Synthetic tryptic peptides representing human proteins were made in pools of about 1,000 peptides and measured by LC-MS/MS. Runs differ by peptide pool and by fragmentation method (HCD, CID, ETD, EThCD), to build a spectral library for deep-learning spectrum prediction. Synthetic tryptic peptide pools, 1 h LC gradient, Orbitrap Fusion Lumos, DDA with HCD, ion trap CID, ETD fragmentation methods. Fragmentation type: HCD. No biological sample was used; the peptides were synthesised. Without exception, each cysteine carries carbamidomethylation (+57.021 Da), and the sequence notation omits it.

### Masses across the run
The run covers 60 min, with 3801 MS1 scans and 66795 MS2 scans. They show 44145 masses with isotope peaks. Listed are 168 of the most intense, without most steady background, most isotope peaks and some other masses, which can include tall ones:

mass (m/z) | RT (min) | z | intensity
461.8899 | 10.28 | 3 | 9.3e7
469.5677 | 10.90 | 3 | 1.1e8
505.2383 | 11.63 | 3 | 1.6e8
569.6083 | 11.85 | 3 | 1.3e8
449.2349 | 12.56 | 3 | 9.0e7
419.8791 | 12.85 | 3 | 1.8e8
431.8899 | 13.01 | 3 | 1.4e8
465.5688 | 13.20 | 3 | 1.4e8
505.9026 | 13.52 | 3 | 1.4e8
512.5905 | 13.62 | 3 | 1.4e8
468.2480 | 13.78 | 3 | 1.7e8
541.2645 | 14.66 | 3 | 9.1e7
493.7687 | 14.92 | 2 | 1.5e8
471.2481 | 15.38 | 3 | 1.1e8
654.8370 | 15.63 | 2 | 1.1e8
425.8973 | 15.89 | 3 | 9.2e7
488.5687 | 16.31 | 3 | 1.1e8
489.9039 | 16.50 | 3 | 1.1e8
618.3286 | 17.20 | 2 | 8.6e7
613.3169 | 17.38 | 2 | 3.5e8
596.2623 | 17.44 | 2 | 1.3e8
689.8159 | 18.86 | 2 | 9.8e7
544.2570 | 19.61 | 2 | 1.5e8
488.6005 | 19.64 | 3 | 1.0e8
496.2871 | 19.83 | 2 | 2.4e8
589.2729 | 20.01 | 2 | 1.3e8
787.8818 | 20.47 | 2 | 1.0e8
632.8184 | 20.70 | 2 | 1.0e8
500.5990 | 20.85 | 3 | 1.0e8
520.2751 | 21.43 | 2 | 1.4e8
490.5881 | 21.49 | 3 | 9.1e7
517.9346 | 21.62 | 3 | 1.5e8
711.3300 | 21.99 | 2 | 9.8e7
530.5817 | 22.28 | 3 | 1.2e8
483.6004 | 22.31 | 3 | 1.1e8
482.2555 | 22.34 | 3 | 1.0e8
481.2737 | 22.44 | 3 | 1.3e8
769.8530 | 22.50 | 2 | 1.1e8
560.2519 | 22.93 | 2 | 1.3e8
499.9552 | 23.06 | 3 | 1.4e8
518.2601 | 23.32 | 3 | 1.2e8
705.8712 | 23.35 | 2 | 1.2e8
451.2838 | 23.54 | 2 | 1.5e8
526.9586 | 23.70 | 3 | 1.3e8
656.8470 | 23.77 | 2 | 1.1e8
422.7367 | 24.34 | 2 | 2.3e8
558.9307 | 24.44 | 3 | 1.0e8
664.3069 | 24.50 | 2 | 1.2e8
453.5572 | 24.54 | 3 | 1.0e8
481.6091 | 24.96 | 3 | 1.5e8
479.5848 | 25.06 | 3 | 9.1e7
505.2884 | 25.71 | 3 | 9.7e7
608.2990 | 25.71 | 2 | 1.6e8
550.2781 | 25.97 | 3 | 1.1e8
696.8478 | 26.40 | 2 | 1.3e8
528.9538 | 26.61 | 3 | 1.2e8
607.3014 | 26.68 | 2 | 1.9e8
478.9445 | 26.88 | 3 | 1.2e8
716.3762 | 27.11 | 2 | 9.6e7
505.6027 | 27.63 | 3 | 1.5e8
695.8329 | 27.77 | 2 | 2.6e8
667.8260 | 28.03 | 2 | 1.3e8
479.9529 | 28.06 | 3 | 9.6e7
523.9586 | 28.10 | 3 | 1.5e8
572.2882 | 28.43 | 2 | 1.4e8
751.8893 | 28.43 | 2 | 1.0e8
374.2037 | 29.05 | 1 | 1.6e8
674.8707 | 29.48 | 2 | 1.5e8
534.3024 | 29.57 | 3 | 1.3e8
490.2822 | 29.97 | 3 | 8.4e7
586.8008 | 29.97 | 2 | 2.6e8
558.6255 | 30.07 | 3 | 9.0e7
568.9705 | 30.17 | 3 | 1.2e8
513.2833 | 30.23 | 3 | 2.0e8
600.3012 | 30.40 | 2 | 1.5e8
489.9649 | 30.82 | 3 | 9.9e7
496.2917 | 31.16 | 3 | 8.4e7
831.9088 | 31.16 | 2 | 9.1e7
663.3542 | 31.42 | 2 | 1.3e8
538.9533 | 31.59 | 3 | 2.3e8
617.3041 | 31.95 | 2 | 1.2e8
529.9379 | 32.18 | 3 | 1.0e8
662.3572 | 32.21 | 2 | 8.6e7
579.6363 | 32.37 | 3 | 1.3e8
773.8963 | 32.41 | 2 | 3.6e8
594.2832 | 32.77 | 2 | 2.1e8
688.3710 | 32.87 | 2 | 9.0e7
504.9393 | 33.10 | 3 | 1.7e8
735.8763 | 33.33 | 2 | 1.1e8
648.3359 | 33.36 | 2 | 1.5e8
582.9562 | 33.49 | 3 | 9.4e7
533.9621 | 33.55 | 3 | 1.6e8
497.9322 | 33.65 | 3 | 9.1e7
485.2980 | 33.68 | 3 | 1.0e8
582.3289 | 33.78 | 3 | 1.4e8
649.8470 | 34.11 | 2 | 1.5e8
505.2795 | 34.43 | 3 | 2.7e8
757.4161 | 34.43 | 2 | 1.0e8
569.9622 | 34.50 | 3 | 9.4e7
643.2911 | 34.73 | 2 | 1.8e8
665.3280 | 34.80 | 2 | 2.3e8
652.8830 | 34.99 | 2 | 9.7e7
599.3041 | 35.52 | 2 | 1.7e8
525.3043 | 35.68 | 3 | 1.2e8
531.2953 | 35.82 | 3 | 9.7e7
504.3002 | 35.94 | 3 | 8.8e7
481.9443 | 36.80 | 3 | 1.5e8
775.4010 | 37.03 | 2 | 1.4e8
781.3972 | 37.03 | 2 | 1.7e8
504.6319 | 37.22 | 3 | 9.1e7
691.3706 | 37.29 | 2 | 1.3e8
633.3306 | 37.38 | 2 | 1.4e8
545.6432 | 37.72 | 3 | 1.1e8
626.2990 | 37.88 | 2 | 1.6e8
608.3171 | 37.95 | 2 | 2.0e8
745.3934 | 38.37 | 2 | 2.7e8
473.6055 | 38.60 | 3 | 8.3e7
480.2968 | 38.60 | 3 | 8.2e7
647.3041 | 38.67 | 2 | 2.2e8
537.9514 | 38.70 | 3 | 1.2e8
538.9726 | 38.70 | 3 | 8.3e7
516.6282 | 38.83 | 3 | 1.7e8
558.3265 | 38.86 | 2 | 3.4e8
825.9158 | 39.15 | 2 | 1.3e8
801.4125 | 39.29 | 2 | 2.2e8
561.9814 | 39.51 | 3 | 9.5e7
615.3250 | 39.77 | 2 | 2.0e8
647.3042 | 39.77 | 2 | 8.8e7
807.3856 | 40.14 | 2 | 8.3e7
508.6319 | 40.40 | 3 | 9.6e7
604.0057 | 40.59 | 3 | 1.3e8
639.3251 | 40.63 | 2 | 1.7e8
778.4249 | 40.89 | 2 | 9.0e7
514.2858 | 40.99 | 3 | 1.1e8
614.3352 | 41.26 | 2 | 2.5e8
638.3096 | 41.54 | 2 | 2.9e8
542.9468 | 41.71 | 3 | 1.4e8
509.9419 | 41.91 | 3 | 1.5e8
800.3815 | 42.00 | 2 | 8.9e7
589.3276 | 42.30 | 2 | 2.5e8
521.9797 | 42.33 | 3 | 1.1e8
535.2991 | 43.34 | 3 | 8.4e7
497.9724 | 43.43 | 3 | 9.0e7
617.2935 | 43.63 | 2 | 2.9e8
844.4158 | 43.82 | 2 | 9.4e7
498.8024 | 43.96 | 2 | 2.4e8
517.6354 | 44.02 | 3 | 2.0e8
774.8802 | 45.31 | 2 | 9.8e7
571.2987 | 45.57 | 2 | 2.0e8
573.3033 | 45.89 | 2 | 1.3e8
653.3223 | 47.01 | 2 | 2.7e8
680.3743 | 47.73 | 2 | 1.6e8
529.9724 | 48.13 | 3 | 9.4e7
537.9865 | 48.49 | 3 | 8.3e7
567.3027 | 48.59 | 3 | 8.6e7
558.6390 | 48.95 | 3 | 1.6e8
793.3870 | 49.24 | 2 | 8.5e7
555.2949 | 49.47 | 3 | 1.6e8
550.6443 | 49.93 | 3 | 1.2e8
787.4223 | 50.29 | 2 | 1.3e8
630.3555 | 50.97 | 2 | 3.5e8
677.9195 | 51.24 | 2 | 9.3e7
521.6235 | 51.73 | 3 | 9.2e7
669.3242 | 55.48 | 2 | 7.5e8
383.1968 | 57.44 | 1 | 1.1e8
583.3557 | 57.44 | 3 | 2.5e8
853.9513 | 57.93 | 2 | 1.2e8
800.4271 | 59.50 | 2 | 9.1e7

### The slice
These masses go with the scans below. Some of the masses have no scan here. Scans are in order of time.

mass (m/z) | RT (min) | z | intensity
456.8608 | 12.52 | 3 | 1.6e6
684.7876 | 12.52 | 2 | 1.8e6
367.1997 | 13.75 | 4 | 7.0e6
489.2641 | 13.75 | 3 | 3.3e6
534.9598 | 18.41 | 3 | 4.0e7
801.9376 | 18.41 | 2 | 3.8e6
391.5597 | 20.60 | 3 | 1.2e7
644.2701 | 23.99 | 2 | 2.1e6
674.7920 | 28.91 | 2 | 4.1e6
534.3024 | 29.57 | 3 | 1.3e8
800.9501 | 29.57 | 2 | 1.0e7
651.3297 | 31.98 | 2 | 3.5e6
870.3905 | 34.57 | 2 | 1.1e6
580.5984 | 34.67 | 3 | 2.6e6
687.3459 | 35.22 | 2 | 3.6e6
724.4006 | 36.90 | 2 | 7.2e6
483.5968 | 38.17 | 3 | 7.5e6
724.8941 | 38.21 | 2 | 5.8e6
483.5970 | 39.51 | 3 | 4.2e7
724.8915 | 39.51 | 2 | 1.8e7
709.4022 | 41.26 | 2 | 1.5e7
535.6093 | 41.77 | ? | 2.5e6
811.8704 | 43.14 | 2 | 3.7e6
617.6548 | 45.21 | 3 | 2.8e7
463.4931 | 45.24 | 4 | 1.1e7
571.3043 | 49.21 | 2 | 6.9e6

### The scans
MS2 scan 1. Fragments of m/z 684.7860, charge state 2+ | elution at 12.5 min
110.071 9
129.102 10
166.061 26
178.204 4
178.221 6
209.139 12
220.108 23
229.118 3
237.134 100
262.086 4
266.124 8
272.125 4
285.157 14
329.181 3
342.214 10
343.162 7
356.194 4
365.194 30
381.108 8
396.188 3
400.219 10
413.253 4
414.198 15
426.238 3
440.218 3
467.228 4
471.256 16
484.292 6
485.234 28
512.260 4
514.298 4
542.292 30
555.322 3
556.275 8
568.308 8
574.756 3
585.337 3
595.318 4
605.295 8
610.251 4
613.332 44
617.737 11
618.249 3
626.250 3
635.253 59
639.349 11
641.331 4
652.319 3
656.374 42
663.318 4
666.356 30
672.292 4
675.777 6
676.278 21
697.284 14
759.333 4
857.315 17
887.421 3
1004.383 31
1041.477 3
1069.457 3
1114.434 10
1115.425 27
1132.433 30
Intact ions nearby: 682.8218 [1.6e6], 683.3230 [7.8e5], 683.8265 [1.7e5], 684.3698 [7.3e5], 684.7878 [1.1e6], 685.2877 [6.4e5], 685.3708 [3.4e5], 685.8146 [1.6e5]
Peptide: VHQFCSKTCSD (prob. 0.99)
What each peak is: 110.07 immonium H, 209.14 a2, 237.13 b2, 262.09 int. TC, 266.12 int. HQ, 365.19 b3, 381.11 y3, 512.26 b4, 574.76 b9^2, 610.25 y5, 626.25 y10-H2O^2, 635.25 y10^2, 672.29 b5, 675.78 prec-H2O^2, 676.28 prec-NH3^2, 697.28 y6, 759.33 b6, 857.32 y7, 887.42 b7, 1004.38 y8, 1114.43 y9-H2O, 1115.43 y9-NH3, 1132.43 y9

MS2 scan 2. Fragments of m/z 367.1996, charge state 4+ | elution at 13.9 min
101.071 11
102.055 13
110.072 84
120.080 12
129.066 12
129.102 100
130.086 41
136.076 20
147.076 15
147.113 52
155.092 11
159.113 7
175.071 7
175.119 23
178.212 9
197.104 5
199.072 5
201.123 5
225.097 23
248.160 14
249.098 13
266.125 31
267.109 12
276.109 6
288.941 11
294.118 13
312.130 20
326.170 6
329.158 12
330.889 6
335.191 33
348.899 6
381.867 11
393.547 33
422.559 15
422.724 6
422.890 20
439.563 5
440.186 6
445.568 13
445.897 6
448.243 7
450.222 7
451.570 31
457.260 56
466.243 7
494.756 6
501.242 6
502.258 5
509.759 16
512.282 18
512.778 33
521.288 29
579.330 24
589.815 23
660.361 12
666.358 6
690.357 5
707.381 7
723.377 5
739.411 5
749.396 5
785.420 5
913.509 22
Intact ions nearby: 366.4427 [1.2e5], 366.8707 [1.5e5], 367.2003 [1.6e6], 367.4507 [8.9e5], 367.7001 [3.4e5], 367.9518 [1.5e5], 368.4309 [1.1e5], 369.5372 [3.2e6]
Peptide: LSSHQPRPLDSTK (prob. 0.99)
What each peak is: 101.07 immonium Q, 110.07 immonium H, 129.10 y1-H2O, 130.09 y1-NH3, 147.08 int. SS-CO, 147.11 y1, 175.07 int. SS, 197.10 int. SH-CO, 201.12 b2, 225.10 int. SH, 248.16 y2, 266.13 int. HQ, 294.12 int. SSH-H2O, 312.13 int. SSH, 326.17 int. PLD, 335.19 y3, 393.55 y10^3, 422.56 y11^3, 422.89 y11^3+i, 440.19 int. SSHQ, 450.22 y4, 451.57 y12^3, 457.26 y8^2, 512.28 y9-H2O^2, 512.78 y9-NH3^2, 521.29 y9^2, 579.33 int. PRPLD, 589.82 y10^2, 660.36 y6, 666.36 int. PRPLDS, 913.51 y8

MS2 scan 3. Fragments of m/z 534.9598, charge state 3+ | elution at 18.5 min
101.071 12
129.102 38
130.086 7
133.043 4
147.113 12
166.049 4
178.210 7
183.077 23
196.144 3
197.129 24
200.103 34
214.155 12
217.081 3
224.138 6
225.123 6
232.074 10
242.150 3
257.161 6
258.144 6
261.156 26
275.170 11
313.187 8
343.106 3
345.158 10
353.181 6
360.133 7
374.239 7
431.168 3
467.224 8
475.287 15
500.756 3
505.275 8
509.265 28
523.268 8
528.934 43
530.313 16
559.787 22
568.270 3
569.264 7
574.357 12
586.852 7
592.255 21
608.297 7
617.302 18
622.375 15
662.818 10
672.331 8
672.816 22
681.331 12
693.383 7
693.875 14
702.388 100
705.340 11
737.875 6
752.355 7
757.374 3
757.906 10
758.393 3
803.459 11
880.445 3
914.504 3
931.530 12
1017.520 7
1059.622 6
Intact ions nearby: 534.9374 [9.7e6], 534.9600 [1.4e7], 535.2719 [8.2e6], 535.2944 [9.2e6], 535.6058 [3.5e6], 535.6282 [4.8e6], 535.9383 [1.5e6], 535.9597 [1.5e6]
Peptide: AQCAIKQTQVTVQK (prob. 0.99)
What each peak is: 101.07 immonium Q, 129.10 y1-H2O, 130.09 y1-NH3, 133.04 immonium C(cam), 147.11 y1, 183.08 b2-NH3, 200.10 b2, 232.07 int. CA, 257.16 y2-H2O, 258.14 y2-NH3, 275.17 y2, 343.11 b3-NH3, 345.16 int. CAI, 360.13 b3, 374.24 y3, 431.17 b4, 475.29 y4, 530.31 y9^2, 574.36 y5, 586.85 y10^2, 622.38 y11^2, 693.38 y12-H2O^2, 693.88 y12-NH3^2, 757.91 y13-NH3^2, 803.46 y7, 914.50 y8-NH3, 931.53 y8, 1059.62 y9

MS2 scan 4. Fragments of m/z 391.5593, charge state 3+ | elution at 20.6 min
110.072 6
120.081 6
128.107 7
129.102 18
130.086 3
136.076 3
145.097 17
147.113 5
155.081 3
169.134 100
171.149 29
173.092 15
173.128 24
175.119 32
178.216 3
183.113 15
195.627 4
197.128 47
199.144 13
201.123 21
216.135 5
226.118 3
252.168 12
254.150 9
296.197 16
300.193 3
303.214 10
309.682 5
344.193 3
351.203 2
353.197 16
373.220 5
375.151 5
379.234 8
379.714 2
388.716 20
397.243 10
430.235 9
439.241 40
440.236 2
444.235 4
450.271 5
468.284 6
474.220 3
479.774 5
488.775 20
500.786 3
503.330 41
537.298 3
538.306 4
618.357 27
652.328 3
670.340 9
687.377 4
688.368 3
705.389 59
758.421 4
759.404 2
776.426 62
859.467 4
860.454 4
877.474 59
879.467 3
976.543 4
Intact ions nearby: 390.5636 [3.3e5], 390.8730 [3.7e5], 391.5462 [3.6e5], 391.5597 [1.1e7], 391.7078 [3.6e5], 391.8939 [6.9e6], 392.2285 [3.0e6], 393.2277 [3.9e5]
Peptide: PVVTASDISKR (prob. 0.99)
What each peak is: 145.10 int. TA-CO, 155.08 int. TA-H2O, 169.13 a2, 171.15 int. VV-CO, 173.09 int. TA, 173.13 int. VT-CO, 175.12 y1, 183.11 int. VT-H2O, 195.63 y3^2, 197.13 b2, 199.14 int. VV, 201.12 int. VT, 216.14 int. SK, 252.17 y4^2, 296.20 b3, 300.19 int. VVT, 303.21 y2, 309.68 y5^2, 344.19 y6-H2O^2, 353.20 y6^2, 373.22 y3-NH3, 375.15 int. TASD, 379.23 b4-H2O, 379.71 y7-H2O^2, 388.72 y7^2, 397.24 b4, 430.24 y8-H2O^2, 439.24 y8^2, 450.27 b5-H2O, 468.28 b5, 479.77 y9-H2O^2, 488.78 y9^2, 503.33 y4, 537.30 b6-H2O, 538.31 y10^2, 618.36 y5, 652.33 b7-H2O, 670.34 b7, 687.38 y6-H2O, 688.37 y6-NH3, 705.39 y6, 758.42 y7-H2O, 759.40 y7-NH3, 776.43 y7, 859.47 y8-H2O, 860.45 y8-NH3, 877.47 y8, 976.54 y9

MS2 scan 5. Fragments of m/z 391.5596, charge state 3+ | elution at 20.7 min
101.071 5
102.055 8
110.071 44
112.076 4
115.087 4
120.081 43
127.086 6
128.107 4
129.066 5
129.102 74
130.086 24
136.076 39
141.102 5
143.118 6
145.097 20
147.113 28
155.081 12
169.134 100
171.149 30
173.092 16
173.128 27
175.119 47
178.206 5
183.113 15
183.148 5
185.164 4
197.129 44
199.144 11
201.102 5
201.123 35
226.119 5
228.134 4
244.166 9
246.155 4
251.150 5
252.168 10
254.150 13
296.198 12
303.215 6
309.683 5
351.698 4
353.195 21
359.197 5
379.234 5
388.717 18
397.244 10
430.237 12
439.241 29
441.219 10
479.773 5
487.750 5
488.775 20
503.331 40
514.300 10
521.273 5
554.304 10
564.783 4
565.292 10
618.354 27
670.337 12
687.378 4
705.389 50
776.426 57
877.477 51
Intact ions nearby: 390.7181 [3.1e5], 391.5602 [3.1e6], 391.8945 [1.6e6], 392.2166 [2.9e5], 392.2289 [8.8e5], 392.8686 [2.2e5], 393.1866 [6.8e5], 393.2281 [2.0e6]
Same precursor as scan 4 and at about the same time. Recurring here: that scan's y5^2, y6, y6^2, y7, y7^2, y8, y8^2 and y9^2.
Peptide: PVVTASDISKR (prob. 0.99)
What each peak is: 145.10 int. TA-CO, 155.08 int. TA-H2O, 169.13 a2, 171.15 int. VV-CO, 173.09 int. TA, 173.13 int. VT-CO, 175.12 y1, 183.11 int. VT-H2O, 197.13 b2, 199.14 int. VV, 201.12 int. VT, 252.17 y4^2, 296.20 b3, 303.22 y2, 309.68 y5^2, 353.20 y6^2, 359.20 int. VTAS, 379.23 b4-H2O, 388.72 y7^2, 397.24 b4, 430.24 y8-H2O^2, 439.24 y8^2, 479.77 y9-H2O^2, 488.78 y9^2, 503.33 y4, 618.35 y5, 670.34 b7, 687.38 y6-H2O, 705.39 y6, 776.43 y7, 877.48 y8

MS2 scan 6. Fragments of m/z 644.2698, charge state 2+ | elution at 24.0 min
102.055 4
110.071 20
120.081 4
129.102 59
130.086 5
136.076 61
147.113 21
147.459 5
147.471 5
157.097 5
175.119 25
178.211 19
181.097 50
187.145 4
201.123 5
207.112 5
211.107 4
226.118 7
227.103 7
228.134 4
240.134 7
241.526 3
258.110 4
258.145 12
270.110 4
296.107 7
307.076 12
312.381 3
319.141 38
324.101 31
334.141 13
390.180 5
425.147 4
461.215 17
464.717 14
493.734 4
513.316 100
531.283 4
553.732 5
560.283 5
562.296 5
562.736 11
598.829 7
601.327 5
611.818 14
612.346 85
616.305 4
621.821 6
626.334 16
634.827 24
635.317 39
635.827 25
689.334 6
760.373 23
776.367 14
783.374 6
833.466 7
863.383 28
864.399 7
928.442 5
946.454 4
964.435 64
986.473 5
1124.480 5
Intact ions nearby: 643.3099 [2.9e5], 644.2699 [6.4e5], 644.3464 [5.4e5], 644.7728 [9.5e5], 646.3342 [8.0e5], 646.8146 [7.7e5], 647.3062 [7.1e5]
Peptide: YCTSSEVAAHY (prob. 0.99)
What each peak is: 102.06 immonium E, 110.07 immonium H, 136.08 immonium Y, 296.11 a2, 319.14 y2, 324.10 b2, 390.18 y3, 425.15 b3, 461.22 y4, 553.73 b10^2, 560.28 y5, 562.74 y10^2, 689.33 y6, 776.37 y7, 863.38 y8, 864.40 y8+i, 964.44 y9, 1124.48 y10

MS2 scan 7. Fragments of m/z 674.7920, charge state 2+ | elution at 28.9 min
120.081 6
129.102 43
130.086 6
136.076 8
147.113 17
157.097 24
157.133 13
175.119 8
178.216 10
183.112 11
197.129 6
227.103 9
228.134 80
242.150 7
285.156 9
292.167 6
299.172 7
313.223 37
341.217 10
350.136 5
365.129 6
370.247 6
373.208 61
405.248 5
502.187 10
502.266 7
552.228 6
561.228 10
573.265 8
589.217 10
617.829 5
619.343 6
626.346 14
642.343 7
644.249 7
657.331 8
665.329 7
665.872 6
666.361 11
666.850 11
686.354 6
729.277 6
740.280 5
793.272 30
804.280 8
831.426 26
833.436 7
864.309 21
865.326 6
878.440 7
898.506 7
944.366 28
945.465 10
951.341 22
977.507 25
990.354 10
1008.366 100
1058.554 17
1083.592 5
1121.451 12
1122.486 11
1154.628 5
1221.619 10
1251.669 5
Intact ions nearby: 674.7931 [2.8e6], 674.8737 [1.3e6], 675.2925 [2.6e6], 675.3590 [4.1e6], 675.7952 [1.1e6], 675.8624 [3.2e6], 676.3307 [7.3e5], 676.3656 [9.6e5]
Peptide: VGAIGSAGM(+15.99)SHCW (prob. 0.99)
What each peak is: 129.10 a2, 157.10 b2, 228.13 b3, 242.15 int. GAI, 299.17 int. GAIG, 313.22 a4, 341.22 b4, 365.13 y2, 502.19 y3, 552.23 y10-H2O^2, 561.23 y10^2, 589.22 y4, 729.28 y6-CH4SO, 793.27 y6, 864.31 y7, 865.33 y7+i, 944.37 y9-CH4SO, 951.34 y8, 990.35 y9-H2O, 1008.37 y9, 1121.45 y10

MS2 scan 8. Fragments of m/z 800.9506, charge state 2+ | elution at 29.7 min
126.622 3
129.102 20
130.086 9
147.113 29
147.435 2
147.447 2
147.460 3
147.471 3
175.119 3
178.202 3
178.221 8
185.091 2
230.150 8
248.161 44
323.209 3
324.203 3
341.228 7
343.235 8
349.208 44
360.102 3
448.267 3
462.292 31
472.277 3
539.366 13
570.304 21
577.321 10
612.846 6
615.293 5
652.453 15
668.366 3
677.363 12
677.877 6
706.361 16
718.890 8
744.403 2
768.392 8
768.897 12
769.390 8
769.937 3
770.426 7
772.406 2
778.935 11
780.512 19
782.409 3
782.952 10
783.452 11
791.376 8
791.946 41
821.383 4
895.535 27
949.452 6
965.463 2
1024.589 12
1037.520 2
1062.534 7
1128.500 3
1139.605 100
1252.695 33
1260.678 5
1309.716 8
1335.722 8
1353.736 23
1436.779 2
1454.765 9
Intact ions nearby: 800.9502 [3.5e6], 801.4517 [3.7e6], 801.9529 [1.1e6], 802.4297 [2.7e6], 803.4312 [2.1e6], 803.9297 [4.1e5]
Peptide: IARVVLQDEDITTK (prob. 0.99)
What each peak is: 129.10 y1-H2O, 130.09 y1-NH3, 147.11 y1, 230.15 y2-H2O, 248.16 y2, 324.20 b3-NH3, 341.23 b3, 349.21 y3, 360.10 int. DED, 448.27 b8^2, 462.29 y4, 539.37 b5, 570.30 b10^2, 577.32 y5, 652.45 b6, 668.37 b12-H2O^2, 677.36 b12^2, 706.36 y6, 718.89 b13-H2O^2, 744.40 y13^2, 780.51 b7, 791.95 prec-H2O^2, 821.38 y7, 895.54 b8, 949.45 y8, 1024.59 b9, 1062.53 y9, 1139.61 b10, 1252.70 b11, 1260.68 y11, 1335.72 b12-H2O, 1353.74 b12, 1436.78 b13-H2O, 1454.77 b13

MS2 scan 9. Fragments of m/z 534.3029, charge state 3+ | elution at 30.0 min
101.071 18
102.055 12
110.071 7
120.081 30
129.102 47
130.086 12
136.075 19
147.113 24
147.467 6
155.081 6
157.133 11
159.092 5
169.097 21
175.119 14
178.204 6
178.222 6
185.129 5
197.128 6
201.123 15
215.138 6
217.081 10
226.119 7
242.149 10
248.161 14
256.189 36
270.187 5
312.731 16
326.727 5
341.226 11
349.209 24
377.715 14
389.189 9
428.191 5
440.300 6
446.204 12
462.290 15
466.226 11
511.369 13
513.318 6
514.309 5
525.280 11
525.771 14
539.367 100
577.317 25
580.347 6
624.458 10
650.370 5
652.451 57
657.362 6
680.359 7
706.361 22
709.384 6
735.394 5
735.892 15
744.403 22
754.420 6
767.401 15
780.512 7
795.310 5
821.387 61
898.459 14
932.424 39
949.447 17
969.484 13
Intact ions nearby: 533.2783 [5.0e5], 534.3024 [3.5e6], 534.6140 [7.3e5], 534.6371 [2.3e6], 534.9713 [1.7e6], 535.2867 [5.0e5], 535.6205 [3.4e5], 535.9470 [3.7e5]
Same neutral mass as scan 8, in a different charge state and at about the same time. Recurring here: scan 8's y2, y3, y4, y5, y6, y7, y8 and y13^2.
Peptide: IARVVLQDEDITTK (prob. 0.99)
What each peak is: 101.07 immonium Q, 102.06 immonium E, 129.10 y1-H2O, 130.09 y1-NH3, 147.11 y1, 157.13 a2, 185.13 b2, 197.13 int. IT-H2O, 215.14 int. IT, 242.15 int. LQ, 248.16 y2, 270.19 b5^2, 326.73 b6^2, 341.23 b3, 349.21 y3, 440.30 b4, 462.29 y4, 466.23 y8-H2O^2, 511.37 a5, 539.37 b5, 577.32 y5, 624.46 a6, 652.45 b6, 706.36 y6, 735.39 y13-H2O^2, 735.89 y13-NH3^2, 744.40 y13^2, 780.51 b7, 821.39 y7, 932.42 y8-NH3, 949.45 y8

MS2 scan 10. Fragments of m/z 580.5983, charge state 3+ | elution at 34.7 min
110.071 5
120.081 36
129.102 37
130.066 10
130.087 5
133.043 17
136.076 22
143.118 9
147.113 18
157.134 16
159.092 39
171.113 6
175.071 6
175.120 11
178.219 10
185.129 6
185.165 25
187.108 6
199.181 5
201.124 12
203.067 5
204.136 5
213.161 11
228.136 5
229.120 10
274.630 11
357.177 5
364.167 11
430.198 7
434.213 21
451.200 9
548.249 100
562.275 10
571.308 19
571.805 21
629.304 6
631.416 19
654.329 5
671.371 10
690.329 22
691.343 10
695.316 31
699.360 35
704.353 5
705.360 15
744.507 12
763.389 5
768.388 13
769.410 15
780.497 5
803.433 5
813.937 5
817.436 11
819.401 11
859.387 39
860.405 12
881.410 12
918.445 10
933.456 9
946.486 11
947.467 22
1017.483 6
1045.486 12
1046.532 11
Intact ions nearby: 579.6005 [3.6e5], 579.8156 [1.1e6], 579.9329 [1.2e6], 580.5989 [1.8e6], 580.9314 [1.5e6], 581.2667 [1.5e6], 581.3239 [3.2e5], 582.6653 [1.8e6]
Peptide: NRYPPACWFPSCGK (prob. 0.99)
What each peak is: 120.08 immonium F, 129.10 y1-H2O, 130.09 y1-NH3, 133.04 immonium C(cam), 136.08 b2^2, 147.11 y1, 159.09 immonium W, 187.11 y2-NH3, 204.14 y2, 274.63 y5^2, 364.17 y3, 430.20 b7^2, 434.21 b3, 451.20 y4, 548.25 y5, 671.37 a6, 695.32 y6, 699.36 b6, 859.39 b7, 860.41 b7+i, 881.41 y7, 1017.48 a8, 1045.49 b8

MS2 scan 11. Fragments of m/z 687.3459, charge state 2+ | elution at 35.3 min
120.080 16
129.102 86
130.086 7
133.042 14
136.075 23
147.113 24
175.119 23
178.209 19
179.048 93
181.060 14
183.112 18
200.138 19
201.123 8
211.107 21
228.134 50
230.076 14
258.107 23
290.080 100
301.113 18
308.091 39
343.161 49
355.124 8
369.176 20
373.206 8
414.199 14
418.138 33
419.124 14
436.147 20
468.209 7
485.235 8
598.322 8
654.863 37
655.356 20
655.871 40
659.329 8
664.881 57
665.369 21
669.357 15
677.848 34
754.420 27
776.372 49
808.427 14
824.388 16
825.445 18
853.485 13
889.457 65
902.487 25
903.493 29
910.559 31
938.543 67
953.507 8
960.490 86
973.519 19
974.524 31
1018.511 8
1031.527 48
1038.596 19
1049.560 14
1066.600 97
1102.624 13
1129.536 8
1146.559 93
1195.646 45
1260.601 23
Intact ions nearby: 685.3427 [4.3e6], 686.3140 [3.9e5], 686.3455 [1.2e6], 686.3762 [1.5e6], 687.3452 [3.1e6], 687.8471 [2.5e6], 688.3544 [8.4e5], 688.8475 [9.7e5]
Peptide: LNDAALRALQEC (prob. 0.99)
What each peak is: 133.04 immonium C(cam), 179.05 y1, 200.14 a2, 211.11 b2-NH3, 228.13 b2, 230.08 int. ND, 258.11 int. QE, 290.08 y2-H2O, 301.11 int. NDA, 308.09 y2, 343.16 b3, 414.20 b4, 418.14 y3-H2O, 419.12 y3-NH3, 436.15 y3, 468.21 b5-NH3, 485.24 b5, 598.32 b6, 754.42 b7, 776.37 y6, 808.43 b8-NH3, 889.46 y7, 910.56 a9, 938.54 b9, 960.49 y8, 1031.53 y9, 1038.60 a10, 1066.60 b10, 1129.54 y10-NH3, 1146.56 y10, 1195.65 b11, 1260.60 y11

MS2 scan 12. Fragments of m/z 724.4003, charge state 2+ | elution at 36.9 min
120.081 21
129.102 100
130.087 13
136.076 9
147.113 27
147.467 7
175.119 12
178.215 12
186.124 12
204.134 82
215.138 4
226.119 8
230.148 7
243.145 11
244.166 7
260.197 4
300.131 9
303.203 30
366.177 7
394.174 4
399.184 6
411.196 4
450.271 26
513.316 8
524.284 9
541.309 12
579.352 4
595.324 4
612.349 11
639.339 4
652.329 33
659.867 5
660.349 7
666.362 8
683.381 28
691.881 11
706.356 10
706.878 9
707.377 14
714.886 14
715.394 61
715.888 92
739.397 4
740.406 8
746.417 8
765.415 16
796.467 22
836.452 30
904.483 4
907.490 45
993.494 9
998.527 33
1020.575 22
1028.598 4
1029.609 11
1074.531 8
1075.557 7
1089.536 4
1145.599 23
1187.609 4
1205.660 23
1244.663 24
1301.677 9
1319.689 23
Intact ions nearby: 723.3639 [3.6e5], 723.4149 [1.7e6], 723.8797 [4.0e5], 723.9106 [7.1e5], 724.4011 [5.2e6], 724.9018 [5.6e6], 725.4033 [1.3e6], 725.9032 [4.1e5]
Peptide: KNGQLAAISDFVGK (prob. 0.99)
What each peak is: 120.08 immonium F, 129.10 y1-H2O, 130.09 y1-NH3, 147.11 y1, 186.12 y2-H2O, 204.13 y2, 226.12 b2-NH3, 243.15 b2, 300.13 int. NGQ, 303.20 y3, 411.20 b4-NH3, 450.27 y4, 513.32 a5, 524.28 b5-NH3, 541.31 b5, 595.32 b6-NH3, 612.35 b6, 652.33 y6, 660.35 y13^2, 666.36 b7-NH3, 683.38 b7, 715.39 prec-H2O^2, 715.89 prec-NH3^2, 765.42 y7, 796.47 b8, 836.45 y8, 907.49 y9, 998.53 b10, 1020.58 y10, 1145.60 b11, 1205.66 y12, 1244.66 b12, 1301.68 b13, 1319.69 y13

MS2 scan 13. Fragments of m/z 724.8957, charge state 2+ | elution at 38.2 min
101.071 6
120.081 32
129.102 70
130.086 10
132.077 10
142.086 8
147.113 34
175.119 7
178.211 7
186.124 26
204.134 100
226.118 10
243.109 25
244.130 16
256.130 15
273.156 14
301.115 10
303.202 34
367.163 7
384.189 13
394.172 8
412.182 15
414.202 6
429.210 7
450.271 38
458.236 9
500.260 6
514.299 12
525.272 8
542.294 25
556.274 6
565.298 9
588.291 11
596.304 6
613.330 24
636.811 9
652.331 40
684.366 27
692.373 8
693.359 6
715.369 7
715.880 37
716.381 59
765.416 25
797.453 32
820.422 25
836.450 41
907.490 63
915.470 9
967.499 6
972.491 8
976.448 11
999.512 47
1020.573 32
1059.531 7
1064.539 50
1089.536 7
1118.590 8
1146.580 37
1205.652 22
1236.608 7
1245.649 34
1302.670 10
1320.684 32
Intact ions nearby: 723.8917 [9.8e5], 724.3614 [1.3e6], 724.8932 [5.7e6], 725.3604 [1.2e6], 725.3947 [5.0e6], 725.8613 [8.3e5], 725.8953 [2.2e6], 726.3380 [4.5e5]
Relative to scan 12, the neutral mass is about 0.99 Da heavier. The peaks in common include scan 12's y3, y4, y6, y7, y8, y9, y10 and y12. Moved by the same mass: scan 12's b2 to 244.13, b5 to 542.29, b6 to 613.33, b7 to 684.37, b8 to 797.45.
Peptide: KN(+0.98)GQLAAISDFVGK (prob. 0.90)
What each peak is: 101.07 immonium Q, 120.08 immonium F, 129.10 y1-H2O, 130.09 y1-NH3, 147.11 y1, 186.12 y2-H2O, 204.13 y2, 226.12 b2-H2O, 244.13 b2, 273.16 a3, 301.12 int. N(+0.98)GQ, 303.20 y3, 412.18 b4-NH3, 414.20 int. N(+0.98)GQL, 429.21 b4, 450.27 y4, 500.26 b10^2, 514.30 a5, 525.27 b5-NH3, 542.29 b5, 565.30 y5, 596.30 b6-NH3, 613.33 b6, 652.33 y6, 684.37 b7, 715.88 prec-H2O^2, 716.38 prec-NH3^2, 765.42 y7, 797.45 b8, 836.45 y8, 907.49 y9, 999.51 b10, 1020.57 y10, 1118.59 a11, 1146.58 b11, 1205.65 y12, 1245.65 b12, 1302.67 b13, 1320.68 y13

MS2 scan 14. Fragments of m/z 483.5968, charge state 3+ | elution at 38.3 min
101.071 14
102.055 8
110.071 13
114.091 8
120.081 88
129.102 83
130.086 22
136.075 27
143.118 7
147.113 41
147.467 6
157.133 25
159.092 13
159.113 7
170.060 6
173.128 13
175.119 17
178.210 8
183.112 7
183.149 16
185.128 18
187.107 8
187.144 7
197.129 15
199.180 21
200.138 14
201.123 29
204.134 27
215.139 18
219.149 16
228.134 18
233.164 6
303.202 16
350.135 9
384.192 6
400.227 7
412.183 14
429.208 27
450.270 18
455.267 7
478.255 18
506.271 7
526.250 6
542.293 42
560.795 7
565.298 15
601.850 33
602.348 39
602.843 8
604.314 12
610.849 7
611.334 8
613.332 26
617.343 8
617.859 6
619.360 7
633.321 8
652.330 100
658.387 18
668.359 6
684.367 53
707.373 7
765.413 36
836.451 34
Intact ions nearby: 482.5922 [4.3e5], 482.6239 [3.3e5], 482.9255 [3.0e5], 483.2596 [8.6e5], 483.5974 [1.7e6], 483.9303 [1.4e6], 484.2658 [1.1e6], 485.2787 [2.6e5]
The same neutral mass as scan 13, at another charge and at about the same time. The peaks in common include that scan's y1, y2, y3, y4, y5, y6, y7 and y8.
Peptide: KN(+0.98)GQLAAISDFVGK (prob. 0.98)
What each peak is: 101.07 immonium Q, 120.08 immonium F, 129.10 y1-H2O, 130.09 y1-NH3, 147.11 y1, 157.13 int. LA-CO, 173.13 int. IS-CO, 183.11 int. IS-H2O, 185.13 int. LA, 187.11 y2-NH3, 201.12 int. IS, 204.13 y2, 303.20 y3, 350.14 int. SDF, 412.18 b4-NH3, 429.21 b4, 450.27 y4, 542.29 b5, 565.30 y5, 613.33 b6, 652.33 y6, 684.37 b7, 765.41 y7, 836.45 y8

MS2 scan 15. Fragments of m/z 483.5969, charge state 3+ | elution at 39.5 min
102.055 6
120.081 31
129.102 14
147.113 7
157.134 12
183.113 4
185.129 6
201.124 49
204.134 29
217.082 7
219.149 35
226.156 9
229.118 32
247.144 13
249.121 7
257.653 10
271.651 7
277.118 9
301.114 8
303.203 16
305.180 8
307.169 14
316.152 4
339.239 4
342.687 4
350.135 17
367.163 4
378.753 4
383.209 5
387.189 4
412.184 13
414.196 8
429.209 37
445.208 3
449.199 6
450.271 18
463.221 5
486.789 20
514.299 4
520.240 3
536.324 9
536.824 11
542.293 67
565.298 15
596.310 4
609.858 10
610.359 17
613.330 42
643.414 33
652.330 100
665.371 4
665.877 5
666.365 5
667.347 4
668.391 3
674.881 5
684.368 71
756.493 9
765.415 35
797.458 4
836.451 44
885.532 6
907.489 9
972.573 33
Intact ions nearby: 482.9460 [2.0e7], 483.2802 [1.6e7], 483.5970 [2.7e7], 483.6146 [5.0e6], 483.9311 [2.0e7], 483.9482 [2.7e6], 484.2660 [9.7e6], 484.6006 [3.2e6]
Same precursor as scan 14. Shared peaks include that scan's y1, y2, y3, y4, y5, y6, y7 and y8.
Peptide: KN(+0.98)GQLAAISDFVGK (prob. 0.98)
What each peak is: 120.08 immonium F, 129.10 y1-H2O, 147.11 y1, 157.13 int. LA-CO, 183.11 int. IS-H2O, 185.13 int. LA, 201.12 int. IS, 204.13 y2, 219.15 int. FV-CO, 247.14 int. FV, 271.65 b5^2, 301.11 int. N(+0.98)GQ, 303.20 y3, 307.17 b6^2, 316.15 int. ISD, 342.69 b7^2, 350.14 int. SDF, 383.21 y7^2, 387.19 int. AISD, 412.18 b4-NH3, 414.20 int. N(+0.98)GQL, 429.21 b4, 449.20 int. SDFV, 450.27 y4, 463.22 int. ISDF, 514.30 a5, 542.29 b5, 565.30 y5, 613.33 b6, 652.33 y6, 667.35 b7-NH3, 684.37 b7, 765.42 y7, 797.46 b8, 836.45 y8, 907.49 y9

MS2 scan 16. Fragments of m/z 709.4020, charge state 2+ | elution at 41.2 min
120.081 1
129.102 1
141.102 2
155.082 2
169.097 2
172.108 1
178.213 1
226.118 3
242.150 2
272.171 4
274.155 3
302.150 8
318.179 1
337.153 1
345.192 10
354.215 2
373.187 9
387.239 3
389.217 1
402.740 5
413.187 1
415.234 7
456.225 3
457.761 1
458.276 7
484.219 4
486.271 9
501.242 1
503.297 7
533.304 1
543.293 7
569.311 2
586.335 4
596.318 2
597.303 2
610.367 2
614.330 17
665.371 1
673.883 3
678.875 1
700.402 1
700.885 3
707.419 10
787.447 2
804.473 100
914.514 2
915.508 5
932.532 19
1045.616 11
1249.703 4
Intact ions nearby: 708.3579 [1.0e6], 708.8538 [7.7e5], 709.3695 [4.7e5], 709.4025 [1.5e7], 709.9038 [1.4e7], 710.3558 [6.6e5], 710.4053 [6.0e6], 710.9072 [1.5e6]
Peptide: APGFLQPPPLRQP (prob. 0.99)
What each peak is: 120.08 immonium F, 141.10 a2, 155.08 int. PG, 169.10 b2, 226.12 b3, 242.15 int. LQ, 302.15 int. PGF, 318.18 int. GFL, 345.19 a4, 354.22 y6^2, 373.19 b4, 389.22 int. FLQ, 402.74 y7^2, 415.23 int. PGFL, 458.28 a5, 486.27 b5, 543.29 int. PGFLQ, 586.34 a6, 596.32 b6-H2O, 597.30 b6-NH3, 610.37 y5, 614.33 b6, 665.37 y12-NH3^2, 673.88 y12^2, 700.40 prec-H2O^2, 700.89 prec-NH3^2, 707.42 y6, 787.45 y7-NH3, 804.47 y7, 915.51 y8-NH3, 932.53 y8, 1045.62 y9, 1249.70 y11

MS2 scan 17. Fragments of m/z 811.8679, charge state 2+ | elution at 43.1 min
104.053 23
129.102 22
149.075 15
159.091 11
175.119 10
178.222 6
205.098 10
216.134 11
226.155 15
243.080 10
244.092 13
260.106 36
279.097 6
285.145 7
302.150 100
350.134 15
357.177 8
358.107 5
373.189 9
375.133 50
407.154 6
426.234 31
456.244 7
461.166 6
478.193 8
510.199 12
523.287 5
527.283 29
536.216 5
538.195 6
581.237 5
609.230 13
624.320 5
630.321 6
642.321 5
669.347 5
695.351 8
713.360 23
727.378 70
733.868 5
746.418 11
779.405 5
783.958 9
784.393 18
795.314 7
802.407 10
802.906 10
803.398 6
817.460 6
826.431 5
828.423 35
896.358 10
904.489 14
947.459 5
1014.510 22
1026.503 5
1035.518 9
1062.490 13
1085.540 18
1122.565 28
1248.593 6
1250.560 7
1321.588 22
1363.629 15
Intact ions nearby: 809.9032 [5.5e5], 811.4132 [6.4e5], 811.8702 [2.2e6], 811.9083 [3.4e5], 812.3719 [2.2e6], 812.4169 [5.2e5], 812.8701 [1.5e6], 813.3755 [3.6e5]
Peptide: MQDYAWTPKEAPW (prob. 0.99)
What each peak is: 104.05 immonium M, 159.09 immonium W, 205.10 y1, 226.16 int. PK, 243.08 b2-NH3, 244.09 int. QD, 260.11 b2, 279.10 int. DY, 302.15 y2, 350.13 int. DYA, 358.11 b3-NH3, 373.19 y3, 375.13 b3, 407.15 int. QDY, 426.23 int. PKEA, 456.24 int. TPKE, 478.19 int. QDYA, 510.20 a4, 523.29 int. PKEAP, 536.22 int. DYAW, 538.20 b4, 581.24 a5, 609.23 b5, 630.32 y5, 727.38 y6, 795.31 b6, 828.42 y7, 896.36 b7, 1014.51 y8, 1085.54 y9, 1248.59 y10, 1250.56 b10, 1321.59 b11, 1363.63 y11

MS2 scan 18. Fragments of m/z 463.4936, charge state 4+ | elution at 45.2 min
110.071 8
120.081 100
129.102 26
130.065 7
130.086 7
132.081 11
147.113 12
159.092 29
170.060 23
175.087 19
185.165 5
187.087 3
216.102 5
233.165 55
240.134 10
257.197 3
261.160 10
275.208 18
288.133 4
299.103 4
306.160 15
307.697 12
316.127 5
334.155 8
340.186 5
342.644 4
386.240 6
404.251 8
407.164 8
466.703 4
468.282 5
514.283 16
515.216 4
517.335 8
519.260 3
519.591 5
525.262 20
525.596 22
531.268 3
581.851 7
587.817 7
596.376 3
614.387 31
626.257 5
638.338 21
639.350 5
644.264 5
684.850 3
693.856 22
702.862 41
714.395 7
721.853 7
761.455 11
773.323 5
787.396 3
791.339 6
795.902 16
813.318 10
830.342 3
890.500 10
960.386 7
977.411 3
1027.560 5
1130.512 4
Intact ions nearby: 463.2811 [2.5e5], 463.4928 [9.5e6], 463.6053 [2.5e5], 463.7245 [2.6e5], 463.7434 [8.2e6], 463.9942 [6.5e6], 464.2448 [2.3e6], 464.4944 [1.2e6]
Peptide: LFWETFHEFPLEKK (prob. 0.99)
What each peak is: 110.07 immonium H, 120.08 immonium F, 129.10 y1-H2O, 130.09 y1-NH3, 147.11 y1, 159.09 immonium W, 233.17 a2, 257.20 y2-H2O, 261.16 b2, 275.21 y2, 288.13 int. WE-CO, 306.16 int. FW-CO, 307.70 y5^2, 316.13 int. WE, 334.16 int. FW, 340.19 int. PLE, 386.24 y3-H2O, 404.25 y3, 468.28 int. PLEK, 514.28 y8^2, 517.34 y4, 587.82 y9^2, 596.38 y5-H2O, 614.39 y5, 638.34 y10^2, 693.86 y11-H2O^2, 702.86 y11^2, 761.46 y6, 795.90 y12^2, 890.50 y7, 1027.56 y8

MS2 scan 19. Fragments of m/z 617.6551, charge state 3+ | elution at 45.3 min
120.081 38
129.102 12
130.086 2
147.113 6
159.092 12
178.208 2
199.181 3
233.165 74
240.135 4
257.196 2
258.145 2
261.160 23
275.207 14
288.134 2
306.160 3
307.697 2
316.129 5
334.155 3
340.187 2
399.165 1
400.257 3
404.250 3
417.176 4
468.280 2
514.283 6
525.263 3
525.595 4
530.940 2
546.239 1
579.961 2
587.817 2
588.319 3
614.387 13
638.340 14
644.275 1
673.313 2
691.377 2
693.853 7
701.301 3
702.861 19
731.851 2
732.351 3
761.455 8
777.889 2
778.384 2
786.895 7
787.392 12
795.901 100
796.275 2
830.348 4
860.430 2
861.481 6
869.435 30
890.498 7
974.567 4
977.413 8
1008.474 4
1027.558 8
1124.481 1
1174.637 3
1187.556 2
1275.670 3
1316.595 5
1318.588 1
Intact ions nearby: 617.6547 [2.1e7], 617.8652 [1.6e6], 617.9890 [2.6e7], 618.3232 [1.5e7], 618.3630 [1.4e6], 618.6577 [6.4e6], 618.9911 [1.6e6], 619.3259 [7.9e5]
Same neutral mass as scan 18, in a different charge state and at about the same time. The peaks in common include scan 18's y6, y7, y8, y8^2, y9^2, y10^2, y11^2 and y12^2.
Peptide: LFWETFHEFPLEKK (prob. 0.99)
What each peak is: 120.08 immonium F, 129.10 y1-H2O, 130.09 y1-NH3, 147.11 y1, 159.09 immonium W, 233.17 a2, 240.14 int. EK-H2O, 257.20 y2-H2O, 258.15 int. EK, 261.16 b2, 275.21 y2, 288.13 int. WE-CO, 306.16 int. FW-CO, 307.70 y5^2, 316.13 int. WE, 334.16 int. FW, 340.19 int. PLE, 399.17 int. WET-H2O, 404.25 y3, 417.18 int. WET, 468.28 int. PLEK, 514.28 y8^2, 530.94 y12^3, 579.96 y13^3, 587.82 y9^2, 588.32 y9^2+i, 614.39 y5, 638.34 y10^2, 693.85 y11-H2O^2, 702.86 y11^2, 761.46 y6, 786.90 y12-H2O^2, 787.39 y12-NH3^2, 795.90 y12^2, 860.43 y13-H2O^2, 869.44 y13^2, 890.50 y7, 1027.56 y8, 1275.67 y10

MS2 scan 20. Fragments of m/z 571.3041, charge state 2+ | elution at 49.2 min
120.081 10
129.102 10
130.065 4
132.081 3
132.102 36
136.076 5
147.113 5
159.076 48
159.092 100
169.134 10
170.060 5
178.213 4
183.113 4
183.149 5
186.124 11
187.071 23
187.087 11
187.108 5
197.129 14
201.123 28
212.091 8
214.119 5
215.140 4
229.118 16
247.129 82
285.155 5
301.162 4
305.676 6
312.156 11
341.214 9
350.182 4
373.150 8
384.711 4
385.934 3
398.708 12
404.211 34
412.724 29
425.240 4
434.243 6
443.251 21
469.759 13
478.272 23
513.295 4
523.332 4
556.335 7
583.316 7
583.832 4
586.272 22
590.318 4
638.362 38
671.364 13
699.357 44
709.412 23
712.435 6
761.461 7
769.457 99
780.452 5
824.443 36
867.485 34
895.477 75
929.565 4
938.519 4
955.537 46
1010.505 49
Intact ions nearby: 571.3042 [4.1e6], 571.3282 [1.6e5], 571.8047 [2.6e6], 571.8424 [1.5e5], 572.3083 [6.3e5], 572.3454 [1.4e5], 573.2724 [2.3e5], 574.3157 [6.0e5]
Peptide: DAWGRLPVDL (prob. 0.99)
What each peak is: 132.10 y1, 159.08 a2, 159.09 immonium W, 169.13 int. PV-CO, 187.07 b2, 197.13 int. PV, 229.12 y2-H2O, 247.13 y2, 312.16 int. PVD, 350.18 b6^2, 373.15 b3, 398.71 b7^2, 425.24 y4-H2O, 443.25 y4, 469.76 y8-NH3^2, 478.27 y8^2, 513.30 int. WGRL, 556.34 y5, 586.27 b5, 671.36 a6, 699.36 b6, 712.44 y6, 769.46 y7, 867.49 a8, 895.48 b8, 955.54 y8, 1010.51 b9

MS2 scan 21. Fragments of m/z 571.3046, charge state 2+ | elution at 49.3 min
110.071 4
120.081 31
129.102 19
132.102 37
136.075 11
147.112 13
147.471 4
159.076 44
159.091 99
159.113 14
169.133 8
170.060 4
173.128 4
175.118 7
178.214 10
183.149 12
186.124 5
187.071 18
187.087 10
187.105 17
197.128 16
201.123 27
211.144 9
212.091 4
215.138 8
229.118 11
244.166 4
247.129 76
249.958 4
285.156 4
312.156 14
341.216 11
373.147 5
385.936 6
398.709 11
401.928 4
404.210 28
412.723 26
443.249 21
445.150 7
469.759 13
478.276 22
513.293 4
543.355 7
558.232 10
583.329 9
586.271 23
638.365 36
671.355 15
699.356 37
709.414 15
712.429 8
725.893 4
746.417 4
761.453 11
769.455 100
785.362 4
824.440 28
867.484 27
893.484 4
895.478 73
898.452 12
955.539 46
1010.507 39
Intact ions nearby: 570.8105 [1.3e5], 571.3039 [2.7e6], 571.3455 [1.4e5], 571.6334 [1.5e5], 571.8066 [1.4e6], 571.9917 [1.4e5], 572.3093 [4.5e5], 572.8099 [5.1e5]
Same precursor as scan 20 and at about the same time. Recurring here: that scan's b9, y1, y2, y4, y6, y7, y8 and y8^2.
Peptide: DAWGRLPVDL (prob. 0.99)
What each peak is: 132.10 y1, 159.08 a2, 159.09 immonium W, 169.13 int. PV-CO, 183.15 int. LP-CO, 187.07 b2, 197.13 int. PV, 211.14 int. LP, 229.12 y2-H2O, 247.13 y2, 312.16 int. PVD, 373.15 b3, 398.71 b7^2, 443.25 y4, 469.76 y8-NH3^2, 478.28 y8^2, 513.29 int. WGRL, 586.27 b5, 671.36 a6, 699.36 b6, 712.43 y6, 769.46 y7, 867.48 a8, 895.48 b8, 955.54 y8, 1010.51 b9

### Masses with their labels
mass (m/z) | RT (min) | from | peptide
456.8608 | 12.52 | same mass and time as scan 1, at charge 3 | VHQFCSKTCSD
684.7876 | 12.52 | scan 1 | VHQFCSKTCSD
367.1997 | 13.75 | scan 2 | LSSHQPRPLDSTK
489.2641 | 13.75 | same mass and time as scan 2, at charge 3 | LSSHQPRPLDSTK
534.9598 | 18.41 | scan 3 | AQCAIKQTQVTVQK
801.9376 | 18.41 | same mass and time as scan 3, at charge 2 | AQCAIKQTQVTVQK
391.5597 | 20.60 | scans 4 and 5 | PVVTASDISKR
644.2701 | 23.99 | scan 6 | YCTSSEVAAHY
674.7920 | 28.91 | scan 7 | VGAIGSAGM(+15.99)SHCW
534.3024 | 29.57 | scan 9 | IARVVLQDEDITTK
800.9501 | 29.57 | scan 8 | IARVVLQDEDITTK
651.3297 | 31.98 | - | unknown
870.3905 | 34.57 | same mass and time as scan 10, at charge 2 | NRYPPACWFPSCGK
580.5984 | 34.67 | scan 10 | NRYPPACWFPSCGK
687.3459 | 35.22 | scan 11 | LNDAALRALQEC
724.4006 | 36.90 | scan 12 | KNGQLAAISDFVGK
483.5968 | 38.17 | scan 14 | KN(+0.98)GQLAAISDFVGK
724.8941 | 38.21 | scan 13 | KN(+0.98)GQLAAISDFVGK
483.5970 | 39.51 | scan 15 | KN(+0.98)GQLAAISDFVGK
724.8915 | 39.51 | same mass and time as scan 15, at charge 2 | KN(+0.98)GQLAAISDFVGK
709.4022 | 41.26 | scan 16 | APGFLQPPPLRQP
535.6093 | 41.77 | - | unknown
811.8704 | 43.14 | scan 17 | MQDYAWTPKEAPW
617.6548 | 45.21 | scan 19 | LFWETFHEFPLEKK
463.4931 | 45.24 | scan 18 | LFWETFHEFPLEKK
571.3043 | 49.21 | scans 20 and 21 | DAWGRLPVDL